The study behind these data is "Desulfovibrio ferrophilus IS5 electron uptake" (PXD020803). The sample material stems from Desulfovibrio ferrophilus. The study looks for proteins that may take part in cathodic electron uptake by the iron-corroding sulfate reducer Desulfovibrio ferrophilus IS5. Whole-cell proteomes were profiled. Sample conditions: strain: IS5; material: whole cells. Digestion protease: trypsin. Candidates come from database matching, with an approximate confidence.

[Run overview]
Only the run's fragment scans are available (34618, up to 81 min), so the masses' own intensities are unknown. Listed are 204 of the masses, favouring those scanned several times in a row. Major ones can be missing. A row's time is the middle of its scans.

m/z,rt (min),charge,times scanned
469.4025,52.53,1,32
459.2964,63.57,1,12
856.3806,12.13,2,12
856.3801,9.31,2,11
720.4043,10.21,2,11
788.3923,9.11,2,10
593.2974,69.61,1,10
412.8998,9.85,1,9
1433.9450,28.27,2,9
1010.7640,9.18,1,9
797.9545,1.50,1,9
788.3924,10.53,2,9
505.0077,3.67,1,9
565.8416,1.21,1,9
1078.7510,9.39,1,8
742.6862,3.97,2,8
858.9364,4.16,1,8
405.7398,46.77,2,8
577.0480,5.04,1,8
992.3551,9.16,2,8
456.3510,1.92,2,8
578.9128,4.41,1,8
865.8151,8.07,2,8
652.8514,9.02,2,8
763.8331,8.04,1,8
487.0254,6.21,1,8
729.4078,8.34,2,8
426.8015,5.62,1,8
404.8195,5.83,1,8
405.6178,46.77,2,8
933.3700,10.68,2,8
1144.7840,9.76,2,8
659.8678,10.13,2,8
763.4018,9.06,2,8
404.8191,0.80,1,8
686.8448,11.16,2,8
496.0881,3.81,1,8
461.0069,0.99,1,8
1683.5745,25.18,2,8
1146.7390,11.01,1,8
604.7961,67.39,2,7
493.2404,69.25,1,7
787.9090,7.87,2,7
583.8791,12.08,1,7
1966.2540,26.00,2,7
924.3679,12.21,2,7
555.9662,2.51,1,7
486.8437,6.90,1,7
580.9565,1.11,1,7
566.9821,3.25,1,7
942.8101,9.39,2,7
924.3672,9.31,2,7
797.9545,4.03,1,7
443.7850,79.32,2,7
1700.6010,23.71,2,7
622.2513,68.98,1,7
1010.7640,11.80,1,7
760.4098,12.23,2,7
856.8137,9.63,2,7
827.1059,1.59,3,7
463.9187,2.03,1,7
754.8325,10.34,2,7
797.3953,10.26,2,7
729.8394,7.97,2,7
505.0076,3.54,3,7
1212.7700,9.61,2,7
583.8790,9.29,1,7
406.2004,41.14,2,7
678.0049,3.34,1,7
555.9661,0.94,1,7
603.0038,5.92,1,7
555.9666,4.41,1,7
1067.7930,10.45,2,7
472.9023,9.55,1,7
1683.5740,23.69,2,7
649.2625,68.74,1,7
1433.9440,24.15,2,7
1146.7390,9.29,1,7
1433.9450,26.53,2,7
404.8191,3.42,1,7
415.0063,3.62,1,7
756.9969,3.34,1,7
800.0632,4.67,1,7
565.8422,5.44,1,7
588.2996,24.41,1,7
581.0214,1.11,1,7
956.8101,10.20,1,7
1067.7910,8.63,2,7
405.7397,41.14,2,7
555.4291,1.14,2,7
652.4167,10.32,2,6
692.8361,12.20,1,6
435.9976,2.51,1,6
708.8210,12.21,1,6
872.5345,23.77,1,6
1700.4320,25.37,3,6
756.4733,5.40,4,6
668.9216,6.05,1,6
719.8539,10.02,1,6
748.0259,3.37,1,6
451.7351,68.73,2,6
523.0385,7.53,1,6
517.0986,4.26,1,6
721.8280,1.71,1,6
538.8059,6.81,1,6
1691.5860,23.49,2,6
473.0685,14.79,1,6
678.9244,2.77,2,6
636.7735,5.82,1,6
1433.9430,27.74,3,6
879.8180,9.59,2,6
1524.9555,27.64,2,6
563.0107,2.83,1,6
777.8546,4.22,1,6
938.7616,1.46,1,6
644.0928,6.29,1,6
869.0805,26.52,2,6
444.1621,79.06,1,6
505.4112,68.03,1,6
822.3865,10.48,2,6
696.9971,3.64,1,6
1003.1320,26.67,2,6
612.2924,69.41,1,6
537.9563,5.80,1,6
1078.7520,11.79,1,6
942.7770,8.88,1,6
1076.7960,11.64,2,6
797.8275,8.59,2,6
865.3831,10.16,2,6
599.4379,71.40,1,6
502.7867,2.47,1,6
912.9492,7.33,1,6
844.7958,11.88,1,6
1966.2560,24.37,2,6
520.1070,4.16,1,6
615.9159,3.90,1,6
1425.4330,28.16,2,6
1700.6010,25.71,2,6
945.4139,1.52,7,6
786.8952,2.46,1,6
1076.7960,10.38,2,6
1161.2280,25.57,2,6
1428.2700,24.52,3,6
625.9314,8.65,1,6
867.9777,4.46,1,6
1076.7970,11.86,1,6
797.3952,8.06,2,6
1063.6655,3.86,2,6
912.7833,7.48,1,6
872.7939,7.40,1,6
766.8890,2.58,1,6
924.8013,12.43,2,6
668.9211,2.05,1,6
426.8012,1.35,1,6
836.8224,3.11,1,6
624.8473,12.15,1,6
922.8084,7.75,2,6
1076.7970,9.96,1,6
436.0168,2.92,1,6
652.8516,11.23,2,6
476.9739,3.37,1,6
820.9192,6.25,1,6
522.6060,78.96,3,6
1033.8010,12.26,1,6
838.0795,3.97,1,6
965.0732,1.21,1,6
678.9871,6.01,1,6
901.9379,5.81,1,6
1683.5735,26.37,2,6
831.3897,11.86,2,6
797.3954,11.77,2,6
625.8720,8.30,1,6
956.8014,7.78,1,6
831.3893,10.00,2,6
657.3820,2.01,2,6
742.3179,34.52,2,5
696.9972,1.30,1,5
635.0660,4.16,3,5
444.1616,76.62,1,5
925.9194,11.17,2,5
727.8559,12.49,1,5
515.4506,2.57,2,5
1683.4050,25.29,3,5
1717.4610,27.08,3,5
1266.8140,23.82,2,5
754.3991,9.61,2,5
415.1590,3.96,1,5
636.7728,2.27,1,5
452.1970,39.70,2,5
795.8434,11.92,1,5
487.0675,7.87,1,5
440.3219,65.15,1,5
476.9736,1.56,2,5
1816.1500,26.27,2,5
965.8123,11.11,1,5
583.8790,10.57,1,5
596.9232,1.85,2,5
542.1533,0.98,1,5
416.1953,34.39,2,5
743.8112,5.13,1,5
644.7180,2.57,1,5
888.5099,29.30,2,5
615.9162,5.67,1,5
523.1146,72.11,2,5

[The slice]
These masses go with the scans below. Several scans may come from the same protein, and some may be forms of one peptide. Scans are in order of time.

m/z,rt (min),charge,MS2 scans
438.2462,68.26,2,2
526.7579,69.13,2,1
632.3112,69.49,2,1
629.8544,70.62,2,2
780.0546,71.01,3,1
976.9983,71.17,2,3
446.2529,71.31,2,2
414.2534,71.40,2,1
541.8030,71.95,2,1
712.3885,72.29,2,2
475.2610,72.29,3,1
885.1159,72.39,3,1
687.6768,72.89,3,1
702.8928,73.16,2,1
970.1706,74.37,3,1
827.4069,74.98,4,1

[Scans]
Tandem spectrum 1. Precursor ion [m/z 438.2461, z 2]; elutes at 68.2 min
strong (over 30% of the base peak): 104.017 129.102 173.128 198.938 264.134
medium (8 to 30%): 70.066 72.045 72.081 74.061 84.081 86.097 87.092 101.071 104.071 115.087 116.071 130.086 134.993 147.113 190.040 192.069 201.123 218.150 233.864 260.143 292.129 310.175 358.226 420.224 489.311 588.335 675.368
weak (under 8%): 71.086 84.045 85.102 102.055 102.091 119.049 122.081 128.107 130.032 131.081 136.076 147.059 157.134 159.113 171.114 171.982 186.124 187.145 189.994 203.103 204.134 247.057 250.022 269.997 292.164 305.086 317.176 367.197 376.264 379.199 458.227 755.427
Peak annotations: y1 +K = 147.113; y2 +A = 218.150; y7 = 675.368; b2 +TV = 201.123; y1-H2O = 129.102; y1-NH3 = 130.086; a1 = 74.061; a2 = 173.128; immonium V = 72.081; immonium K-NH3 = 84.081; immonium L/I = 86.097
First choice: TVADLGTAK, probability 0.65
From: Chaperonin GroEL (groEL, A0A2Z6B343), if the peptide is right

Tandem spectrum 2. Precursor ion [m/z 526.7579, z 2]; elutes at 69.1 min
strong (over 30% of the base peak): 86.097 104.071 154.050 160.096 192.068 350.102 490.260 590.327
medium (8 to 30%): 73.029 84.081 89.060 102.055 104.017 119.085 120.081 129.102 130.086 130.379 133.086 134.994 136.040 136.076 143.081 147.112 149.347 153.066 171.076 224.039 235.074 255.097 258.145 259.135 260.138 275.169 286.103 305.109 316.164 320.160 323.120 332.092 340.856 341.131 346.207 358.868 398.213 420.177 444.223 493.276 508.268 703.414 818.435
Peak annotations: y1 +K = 147.112; y2 +Q = 275.169; y3 +A = 346.207; y4 +F = 493.276; y5 +P = 590.327; y6 +L = 703.414; y7 +D = 818.435; b2 +SM[+15.9949] = 235.074; b3 +D = 350.102; y1-H2O = 129.102; y1-NH3 = 130.086; y2-NH3 = 258.145; b2-CH4SO = 171.076; b3-CH4SO = 286.103; b3-H2O = 332.092; int(PFA) = 316.164; int(PFAQ) = 444.223; immonium K-NH3 = 84.081; immonium L/I = 86.097; immonium F = 120.081
First choice: SM[+15.9949]DLPFAQK, probability 0.99
From: Thiol peroxidase (tpx, A0A2Z6B1W3)

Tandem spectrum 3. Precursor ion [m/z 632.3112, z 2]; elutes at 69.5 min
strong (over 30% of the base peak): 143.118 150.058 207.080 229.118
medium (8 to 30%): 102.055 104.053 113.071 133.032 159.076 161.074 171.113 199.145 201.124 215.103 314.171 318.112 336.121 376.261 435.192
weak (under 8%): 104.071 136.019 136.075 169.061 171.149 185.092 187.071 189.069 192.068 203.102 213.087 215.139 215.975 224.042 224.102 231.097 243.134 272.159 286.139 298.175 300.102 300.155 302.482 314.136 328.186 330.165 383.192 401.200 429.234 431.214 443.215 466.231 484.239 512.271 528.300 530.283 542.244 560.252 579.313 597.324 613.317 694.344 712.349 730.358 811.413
Peak annotations: y1 +M = 150.058; y2 +G = 207.080; y3 +E = 336.121; y4 +V = 435.192; b2 +GL = 171.113; b3 +E = 300.155; b4 +T = 401.200; b7 +TLD = 730.358; y2-H2O = 189.069; y3-H2O = 318.112; b4-H2O = 383.192; b5-H2O = 484.239; b6-H2O = 597.324; b7-H2O = 712.349; b8-H2O = 811.413; a2 = 143.118; a3 = 272.159; int(EG-CO) = 159.076; int(EG-H2O) = 169.061; int(VV-CO) = 171.149; int(TT-H2O) = 185.092; int(EG) = 187.071; int(VV) = 199.145; int(LD-CO) = 201.124; int(TT) = 203.102; int(ET-H2O) = 213.087; int(DV) = 215.103; int(TL) = 215.139; int(LD) = 229.118; int(ET) = 231.097; int(LE) = 243.134; int(VEG) = 286.139; int(DVV) = 314.171; int(LDV) = 328.186; int(TLD) = 330.165; int(TLDV) = 429.234; int(TTLD) = 431.214; int(DVVE) = 443.215; immonium E = 102.055; immonium M = 104.053
First choice: GLETTLDVVEGM, probability 0.99
From: Chaperonin GroEL (groEL, A0A2Z6B343)

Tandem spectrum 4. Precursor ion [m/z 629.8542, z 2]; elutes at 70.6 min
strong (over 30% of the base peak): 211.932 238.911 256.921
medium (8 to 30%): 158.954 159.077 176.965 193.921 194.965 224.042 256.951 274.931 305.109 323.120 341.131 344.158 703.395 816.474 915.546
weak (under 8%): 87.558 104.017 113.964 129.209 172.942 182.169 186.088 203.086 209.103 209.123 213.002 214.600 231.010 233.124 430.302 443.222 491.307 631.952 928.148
Peak annotations: y4 = 430.302; y7 +SAD = 703.395; y8 +I = 816.474; y9 +V = 915.546; b2 +TG = 159.077; b4 +GQ = 344.158; b5 +V = 443.222
First choice: TGGQVISADLGIK, probability 0.90
From: Chaperonin GroEL (groEL, A0A2Z6B343)

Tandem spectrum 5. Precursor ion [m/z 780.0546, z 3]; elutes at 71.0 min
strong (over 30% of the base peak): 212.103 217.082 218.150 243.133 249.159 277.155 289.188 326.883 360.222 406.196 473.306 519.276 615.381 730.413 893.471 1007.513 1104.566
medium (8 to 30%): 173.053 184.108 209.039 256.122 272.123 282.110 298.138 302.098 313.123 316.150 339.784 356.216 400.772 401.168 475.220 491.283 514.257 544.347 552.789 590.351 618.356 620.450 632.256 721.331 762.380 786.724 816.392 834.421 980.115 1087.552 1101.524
Peak annotations: y2 +AK = 218.150; y3 +A = 289.188; y4 +A = 360.222; y5 +I = 473.306; y6 +A = 544.347; y7 +A = 615.381; y8 +D = 730.413; y9 +Y = 893.471; y10 +N = 1007.513; y11 +P = 1104.566; y11²⁺ = 552.789; b2 +YL = 277.155; b3 +E = 406.196; b4 +I = 519.276; b5 +V = 618.356; b7 +SE = 834.421; a2 = 249.159; a4 = 491.283; a5 = 590.351; int(PN-CO) = 184.108; int(PN) = 212.103; int(SE) = 217.082; int(LE) = 243.133; int(VGD) = 272.123; int(VSE-H2O) = 298.138; int(GDE) = 302.098; int(VSE) = 316.150; int(LEI) = 356.216; int(EVGD) = 401.168
First choice: YLEIVSEVGDEPNYDAAIAAAK, probability 0.99
From: Thiol peroxidase (tpx, A0A2Z6B1W3)

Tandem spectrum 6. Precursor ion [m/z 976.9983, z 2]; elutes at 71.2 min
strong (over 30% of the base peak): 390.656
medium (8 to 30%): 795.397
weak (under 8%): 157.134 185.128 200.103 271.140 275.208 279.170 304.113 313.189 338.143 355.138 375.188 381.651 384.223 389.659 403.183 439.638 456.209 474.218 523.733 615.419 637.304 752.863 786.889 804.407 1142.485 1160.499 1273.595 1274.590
Peak annotations: y2 +IF = 279.170; b3 +TSD = 304.113; b4 +V = 403.183; b5 +A = 474.218; b5-H2O = 456.209; b13-H2O = 1160.499; b14-H2O = 1273.595; a4 = 375.188; b14-H2O+i = 1274.590
First choice: TSDVAGDGTTTATILAQAIF, probability 0.60
From: Chaperonin GroEL (groEL, A0A2Z6B343), if the peptide is right

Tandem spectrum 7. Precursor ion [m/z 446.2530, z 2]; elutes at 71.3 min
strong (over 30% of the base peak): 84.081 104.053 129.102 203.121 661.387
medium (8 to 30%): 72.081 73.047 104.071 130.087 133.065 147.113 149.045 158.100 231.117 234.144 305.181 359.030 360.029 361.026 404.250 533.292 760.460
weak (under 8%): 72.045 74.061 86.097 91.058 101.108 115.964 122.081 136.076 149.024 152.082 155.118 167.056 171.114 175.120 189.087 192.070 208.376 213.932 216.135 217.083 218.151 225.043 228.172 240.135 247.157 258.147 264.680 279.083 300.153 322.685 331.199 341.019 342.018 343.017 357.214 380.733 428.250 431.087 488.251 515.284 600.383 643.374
Peak annotations: y1 +K = 147.113; y2 +S = 234.144; y3 +A = 305.181; y4 +V = 404.250; y5 +E = 533.292; y6 +K = 661.387; y6²⁺ = 331.199; y7 +V = 760.460; y7²⁺ = 380.733; b2 +MV = 231.117; b4 +KE = 488.251; y1-H2O = 129.102; y1-NH3 = 130.087; y2-H2O = 216.135; y5-H2O = 515.284; y5-H2O²⁺ = 258.147; y6-H2O = 643.374; y6-NH3²⁺ = 322.685; a2 = 203.121; int(VA) = 171.114; int(VK) = 228.172; int(EVA) = 300.153; int(VKE) = 357.214; int(KEVA) = 428.250; immonium V = 72.081; immonium K-NH3 = 84.081; immonium K = 101.108; immonium M = 104.053
First choice: MVKEVASK, probability 0.99
From: Chaperonin GroEL (groEL, A0A2Z6B343)

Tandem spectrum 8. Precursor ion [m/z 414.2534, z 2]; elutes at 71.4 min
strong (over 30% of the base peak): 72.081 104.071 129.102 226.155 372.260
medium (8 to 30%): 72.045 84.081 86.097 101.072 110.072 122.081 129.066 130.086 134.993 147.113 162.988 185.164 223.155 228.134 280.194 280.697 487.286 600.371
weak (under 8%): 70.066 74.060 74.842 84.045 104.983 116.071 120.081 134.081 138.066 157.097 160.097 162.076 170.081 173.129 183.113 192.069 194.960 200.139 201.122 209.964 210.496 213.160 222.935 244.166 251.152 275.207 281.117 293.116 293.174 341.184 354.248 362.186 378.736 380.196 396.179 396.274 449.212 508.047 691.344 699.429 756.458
Peak annotations: y1 +K = 147.113; y2 +K = 275.207; y3 +P = 372.260; y4 +D = 487.286; y5 +I = 600.371; y7 +GV = 756.458; y7²⁺ = 378.736; b2 +AG = 129.066; b3 +V = 228.134; y1-H2O = 129.102; y1-NH3 = 130.086; y3-H2O = 354.248; a2 = 101.072; a3 = 200.139; int(GV) = 157.097; int(VI-CO) = 185.164; int(VI) = 213.160; int(PK) = 226.155; int(DPK) = 341.184; immonium P = 70.066; immonium V = 72.081; immonium K-NH3 = 84.081; immonium L/I = 86.097
First choice: AGVIDPKK, probability 0.99
From: Chaperonin GroEL (groEL, A0A2Z6B343)

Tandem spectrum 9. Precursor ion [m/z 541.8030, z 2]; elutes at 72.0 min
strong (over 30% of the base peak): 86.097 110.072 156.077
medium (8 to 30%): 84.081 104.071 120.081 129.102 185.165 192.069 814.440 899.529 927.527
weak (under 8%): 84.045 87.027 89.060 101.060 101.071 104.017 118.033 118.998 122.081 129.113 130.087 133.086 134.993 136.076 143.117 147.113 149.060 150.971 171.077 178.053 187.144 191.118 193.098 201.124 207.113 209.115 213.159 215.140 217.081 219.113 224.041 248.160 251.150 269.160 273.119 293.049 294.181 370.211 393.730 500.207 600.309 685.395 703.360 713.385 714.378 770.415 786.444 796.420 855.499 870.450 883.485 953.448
Peak annotations: y1 +H = 156.077; y2 +L = 269.160; y3 +T = 370.211; b6 = 600.309; b7 +I = 713.385; b8 +T = 814.440; b9 +L = 927.527; y2-H2O = 251.150; b8-H2O = 796.420; a7 = 685.395; a8 = 786.444; a9 = 899.529; int(IT-CO) = 187.144; int(IT) = 215.140; immonium L/I = 86.097; immonium H = 110.072; immonium R = 129.113
First choice: ADRSGIITLH, probability 0.50
From: Thiol peroxidase (tpx, A0A2Z6B1W3), if the peptide is right

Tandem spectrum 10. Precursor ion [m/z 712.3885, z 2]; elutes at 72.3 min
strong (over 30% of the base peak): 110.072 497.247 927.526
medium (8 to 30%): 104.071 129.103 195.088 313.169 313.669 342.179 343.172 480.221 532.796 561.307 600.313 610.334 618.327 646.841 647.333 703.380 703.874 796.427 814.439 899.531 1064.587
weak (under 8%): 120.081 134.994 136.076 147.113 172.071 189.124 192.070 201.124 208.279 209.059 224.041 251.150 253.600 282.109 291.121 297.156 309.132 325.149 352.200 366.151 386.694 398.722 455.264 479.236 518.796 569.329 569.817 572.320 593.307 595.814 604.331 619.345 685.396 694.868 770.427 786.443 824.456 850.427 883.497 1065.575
Peak annotations: y2 +GL = 189.124; y5 +HGN = 497.247; y6 +L = 610.334; y8 +IT = 824.456; y12²⁺ = 619.345; b3 +ADR = 343.172; b6 +SGI = 600.313; b8 +IT = 814.439; b9 +L = 927.526; b10 +H = 1064.587; b10²⁺ = 532.796; b11²⁺ +G = 561.307; b12²⁺ +N = 618.327; b13²⁺ +G = 646.841; y4-H2O = 342.179; y5-NH3 = 480.221; y6-NH3 = 593.307; b8-H2O = 796.427; b8-H2O²⁺ = 398.722; b9-H2O²⁺ = 455.264; a8 = 786.443; a9 = 899.531; precursor-H2O²⁺ = 703.380; precursor-NH3²⁺ = 703.874; int(GN) = 172.071; int(HG) = 195.088; int(LH) = 251.150; int(HGN) = 309.132; int(TLH) = 352.200; int(HGNG) = 366.151; immonium H = 110.072
First choice: ADRSGIITLHGNGL, probability 0.99
From: Thiol peroxidase (tpx, A0A2Z6B1W3)

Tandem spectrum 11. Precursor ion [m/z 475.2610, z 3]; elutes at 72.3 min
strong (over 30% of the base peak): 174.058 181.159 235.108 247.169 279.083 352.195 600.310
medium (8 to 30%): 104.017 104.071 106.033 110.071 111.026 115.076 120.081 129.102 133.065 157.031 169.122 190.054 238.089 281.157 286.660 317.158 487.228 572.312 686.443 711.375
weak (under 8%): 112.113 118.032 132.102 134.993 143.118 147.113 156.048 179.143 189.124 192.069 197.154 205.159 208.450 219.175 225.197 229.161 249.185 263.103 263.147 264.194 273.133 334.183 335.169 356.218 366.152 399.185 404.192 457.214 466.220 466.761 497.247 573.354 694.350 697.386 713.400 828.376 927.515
The same neutral mass as scan 10, at another charge and at about the same time. Shared peaks include scan 10's b6, b9, y2 and y5.
Peak annotations: y1 +L = 132.102; y2 +G = 189.124; y5 +HGN = 497.247; y7 +TL = 711.375; b5 = 487.228; b6 +I = 600.310; b7 +I = 713.400; b9 +TL = 927.515; y7-NH3 = 694.350; b5-H2O²⁺ = 235.108; a6 = 572.312; immonium H = 110.071
First choice: ADRSGIITLHGNGL, probability 0.80
From: Thiol peroxidase (tpx, A0A2Z6B1W3), if the peptide is right

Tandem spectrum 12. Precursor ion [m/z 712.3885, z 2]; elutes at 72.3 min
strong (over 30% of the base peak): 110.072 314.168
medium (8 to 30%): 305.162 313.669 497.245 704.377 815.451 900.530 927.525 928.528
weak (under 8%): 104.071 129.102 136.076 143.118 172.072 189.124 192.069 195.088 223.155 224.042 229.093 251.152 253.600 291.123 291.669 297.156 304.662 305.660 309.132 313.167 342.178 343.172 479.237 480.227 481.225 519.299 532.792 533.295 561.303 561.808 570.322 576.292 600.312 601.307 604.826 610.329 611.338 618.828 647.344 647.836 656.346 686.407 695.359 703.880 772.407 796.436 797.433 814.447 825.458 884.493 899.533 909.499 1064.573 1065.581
Same precursor as scan 10 and at about the same time. The peaks in common include that scan's b8, b9, b10, b10²⁺, b11²⁺, y2, y5 and y6.
Peak annotations: y2 +GL = 189.124; y5 +HGN = 497.245; y6 +L = 610.329; b3 +ADR = 343.172; b6 +SGI = 600.312; b8 +IT = 814.447; b9 +L = 927.525; b10 +H = 1064.573; b10²⁺ = 532.792; b11²⁺ +G = 561.303; y4-H2O = 342.178; y5-NH3 = 480.227; b8-H2O = 796.436; b9-H2O = 909.499; a9 = 899.533; precursor-NH3²⁺ = 703.880; int(GNG) = 229.093; int(HGN) = 309.132; immonium H = 110.072
First choice: ADRSGIITLHGNGL, probability 0.99
From: Thiol peroxidase (tpx, A0A2Z6B1W3)

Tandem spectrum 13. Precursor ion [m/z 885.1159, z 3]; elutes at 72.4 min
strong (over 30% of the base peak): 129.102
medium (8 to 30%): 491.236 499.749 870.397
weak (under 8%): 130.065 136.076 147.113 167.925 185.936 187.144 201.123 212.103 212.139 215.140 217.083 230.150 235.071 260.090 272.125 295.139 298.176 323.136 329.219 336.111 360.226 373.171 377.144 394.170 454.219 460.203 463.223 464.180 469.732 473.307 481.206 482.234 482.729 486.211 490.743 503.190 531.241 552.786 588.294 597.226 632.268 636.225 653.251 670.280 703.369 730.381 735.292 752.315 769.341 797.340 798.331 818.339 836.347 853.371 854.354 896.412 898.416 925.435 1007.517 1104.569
Compared with scan 5, this peptide measures about 315.18 Da heavier. Recurring here: scan 5's y4, y5, y10, y11 and y11²⁺.
Peak annotations: y1 +K = 147.113; y4 +AAA = 360.226; y5 +I = 473.307; y10 = 1007.517; y11 +P = 1104.569; y11²⁺ = 552.786; b2 +TI = 215.140; y1-H2O = 129.102; y2-NH3 = 201.123; b3-H2O = 298.176; b6-H2O = 703.369; a2 = 187.144; immonium Y = 136.076
First choice: TITYLEIVSEVGDEPNYDAAIAAAK, probability 0.90
From: Thiol peroxidase (tpx, A0A2Z6B1W3)

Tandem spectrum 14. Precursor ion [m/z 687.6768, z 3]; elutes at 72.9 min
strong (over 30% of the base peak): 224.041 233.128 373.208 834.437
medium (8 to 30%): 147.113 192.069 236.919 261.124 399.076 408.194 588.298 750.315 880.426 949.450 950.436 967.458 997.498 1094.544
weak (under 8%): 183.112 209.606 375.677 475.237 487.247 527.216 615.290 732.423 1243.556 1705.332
Peak annotations: y1 +K = 147.113; y3 +PE = 373.208; y4 +N = 487.247; y5 +T = 588.298; y7 +FV = 834.437; y8 +Y = 997.498; y9 +P = 1094.544; b7 = 880.426; b8 +S = 967.458; b6-NH3 = 750.315; b8-H2O = 949.450; b8-NH3 = 950.436; b8-H2O²⁺ = 475.237; int(PY-CO) = 233.128; int(PY) = 261.124; int(PYF) = 408.194
First choice: QFDRGYLSPYFVTNPEK, probability 0.99
From: Chaperonin GroEL (groEL, A0A2Z6B343)

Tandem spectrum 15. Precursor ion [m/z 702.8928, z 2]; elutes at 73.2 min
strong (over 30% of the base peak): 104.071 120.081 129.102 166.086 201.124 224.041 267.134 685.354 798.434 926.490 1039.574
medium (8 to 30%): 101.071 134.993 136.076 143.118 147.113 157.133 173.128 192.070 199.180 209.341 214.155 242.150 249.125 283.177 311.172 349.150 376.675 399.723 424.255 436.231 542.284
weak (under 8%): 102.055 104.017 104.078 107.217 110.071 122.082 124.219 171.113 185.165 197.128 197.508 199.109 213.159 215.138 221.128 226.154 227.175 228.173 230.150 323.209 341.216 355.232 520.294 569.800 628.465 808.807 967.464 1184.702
Peak annotations: y1 +F = 166.086; y2 +T = 267.134; b6 = 685.354; b7 +I = 798.434; b7²⁺ = 399.723; b8 +Q = 926.490; b9 +L = 1039.574; b9²⁺ = 520.294; y2-H2O = 249.125; int(QLV) = 341.216; int(LIQ) = 355.232; immonium Q = 101.071; immonium E = 102.055; immonium F = 120.081
First choice: KQDAELIQLVTF, probability 0.99
From: Chemotaxis protein CheW (cheW, A0A2Z6AWN6)

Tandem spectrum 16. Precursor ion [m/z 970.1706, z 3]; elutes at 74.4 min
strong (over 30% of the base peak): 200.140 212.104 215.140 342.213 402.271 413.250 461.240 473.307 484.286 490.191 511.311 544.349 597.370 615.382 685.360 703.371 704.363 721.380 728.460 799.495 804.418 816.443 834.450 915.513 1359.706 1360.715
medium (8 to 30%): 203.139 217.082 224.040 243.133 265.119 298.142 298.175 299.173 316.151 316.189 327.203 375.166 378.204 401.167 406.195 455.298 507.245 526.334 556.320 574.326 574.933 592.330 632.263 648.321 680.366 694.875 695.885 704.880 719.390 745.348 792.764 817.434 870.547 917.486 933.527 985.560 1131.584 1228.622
Compared with scan 13, this peptide measures about 255.16 Da heavier. Shared peaks include that scan's b2. Moved by the same mass, divided by the ion's charge: scan 13's y1 to 402.271 (y4 here), y4 to 615.382 (y7 here), y5 to 728.460 (y8 here), y11 to 1359.706 (y14 here), y11²⁺ to 680.366 (y14²⁺ here).
Peak annotations: y2 +AL = 203.139; y4 +KA = 402.271; y5 +A = 473.307; y6 +A = 544.349; y7 +A = 615.382; y8 +I = 728.460; y9 +A = 799.495; y10 +A = 870.547; y11 +D = 985.560; y14 +PNY = 1359.706; y14²⁺ = 680.366; b2 +TI = 215.140; b3 +T = 316.189; b5 +YL = 592.330; b6 +E = 721.380; b7 +I = 834.450; b8 +V = 933.527; y11-H2O²⁺ = 484.286; b3-H2O = 298.175; b4-H2O = 461.240; b5-H2O = 574.326; b6-H2O = 703.371; b7-H2O = 816.443; b8-H2O = 915.513; b10-H2O = 1131.584; int(AK) = 200.140; int(PN) = 212.104; int(SE) = 217.082; int(LE) = 243.133; int(TY) = 265.119; int(VSE) = 316.151; int(AAIA) = 327.203; int(AAAK) = 342.213; int(PNY) = 375.166; int(ITY) = 378.204; int(EVGD) = 401.167; int(YLE) = 406.195; int(PNYD) = 490.191; int(TYLE) = 507.245; int(PNYDAA) = 632.263; y14+i = 1360.715
First choice: TITYLEIVSEVGDEPNYDAAIAAAKAAL, probability 0.99
From: Thiol peroxidase (tpx, A0A2Z6B1W3)

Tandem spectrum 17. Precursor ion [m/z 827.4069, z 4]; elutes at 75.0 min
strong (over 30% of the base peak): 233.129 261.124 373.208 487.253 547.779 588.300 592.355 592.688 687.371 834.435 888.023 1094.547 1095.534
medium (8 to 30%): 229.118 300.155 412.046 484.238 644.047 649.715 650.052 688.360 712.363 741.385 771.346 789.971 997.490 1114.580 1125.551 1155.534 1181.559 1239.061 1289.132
Peak annotations: y3 +PEK = 373.208; y4 +N = 487.253; y5 +T = 588.300; y6 +V = 687.371; y7 +F = 834.435; y8 +Y = 997.490; y9 +P = 1094.547; y9²⁺ = 547.779; b3 +GLE = 300.155; b11 = 1114.580; b5-H2O = 484.238; b7-H2O = 712.363; int(LD) = 229.118; int(PY-CO) = 233.129; int(PY) = 261.124
First choice: GLETTLDVVEGMQFDRGYLSPYFVTNPEK selected as M+1, probability 0.75; else GLETTLDVVEGMQ[+0.9840]FDRGYLSPYFVTNPEK, probability 0.10
From: Chaperonin GroEL (groEL, A0A2Z6B343)

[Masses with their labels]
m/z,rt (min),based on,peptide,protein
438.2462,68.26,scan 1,TVADLGTAK (uncertain),"groEL, if the peptide is right"
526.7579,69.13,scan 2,SM[+15.9949]DLPFAQK,tpx
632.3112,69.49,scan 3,GLETTLDVVEGM,groEL
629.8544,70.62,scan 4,TGGQVISADLGIK,groEL
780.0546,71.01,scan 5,YLEIVSEVGDEPNYDAAIAAAK,tpx
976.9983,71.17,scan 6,TSDVAGDGTTTATILAQAIF (uncertain),"groEL, if the peptide is right"
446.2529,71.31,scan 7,MVKEVASK,groEL
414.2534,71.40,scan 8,AGVIDPKK,groEL
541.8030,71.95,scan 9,ADRSGIITLH (uncertain),"tpx, if the peptide is right"
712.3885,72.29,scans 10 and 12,ADRSGIITLHGNGL,tpx
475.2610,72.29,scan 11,ADRSGIITLHGNGL (uncertain),"tpx, if the peptide is right"
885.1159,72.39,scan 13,TITYLEIVSEVGDEPNYDAAIAAAK,tpx
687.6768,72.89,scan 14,QFDRGYLSPYFVTNPEK,groEL
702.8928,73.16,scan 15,KQDAELIQLVTF,cheW
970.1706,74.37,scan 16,TITYLEIVSEVGDEPNYDAAIAAAKAAL,tpx
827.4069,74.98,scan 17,GLETTLDVVEGMQFDRGYLSPYFVTNPEK selected as M+1 (uncertain),groEL

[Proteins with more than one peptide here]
- Scans 2, 5, 10, 12, 13 and 16: 5 peptides of Thiol peroxidase (tpx, A0A2Z6B1W3). These scans cover residues 2-15, 88-96 and 144-171 of its 171 residues. Scans 9 and 11 may belong here too.
- Scans 3, 4, 7, 8, 14 and 17: 6 peptides of Chaperonin GroEL (groEL, A0A2Z6B343). These scans cover residues 72-79, 181-209, 295-307 and 490-497 of its 548 residues. Scans 1 and 6 may belong here too.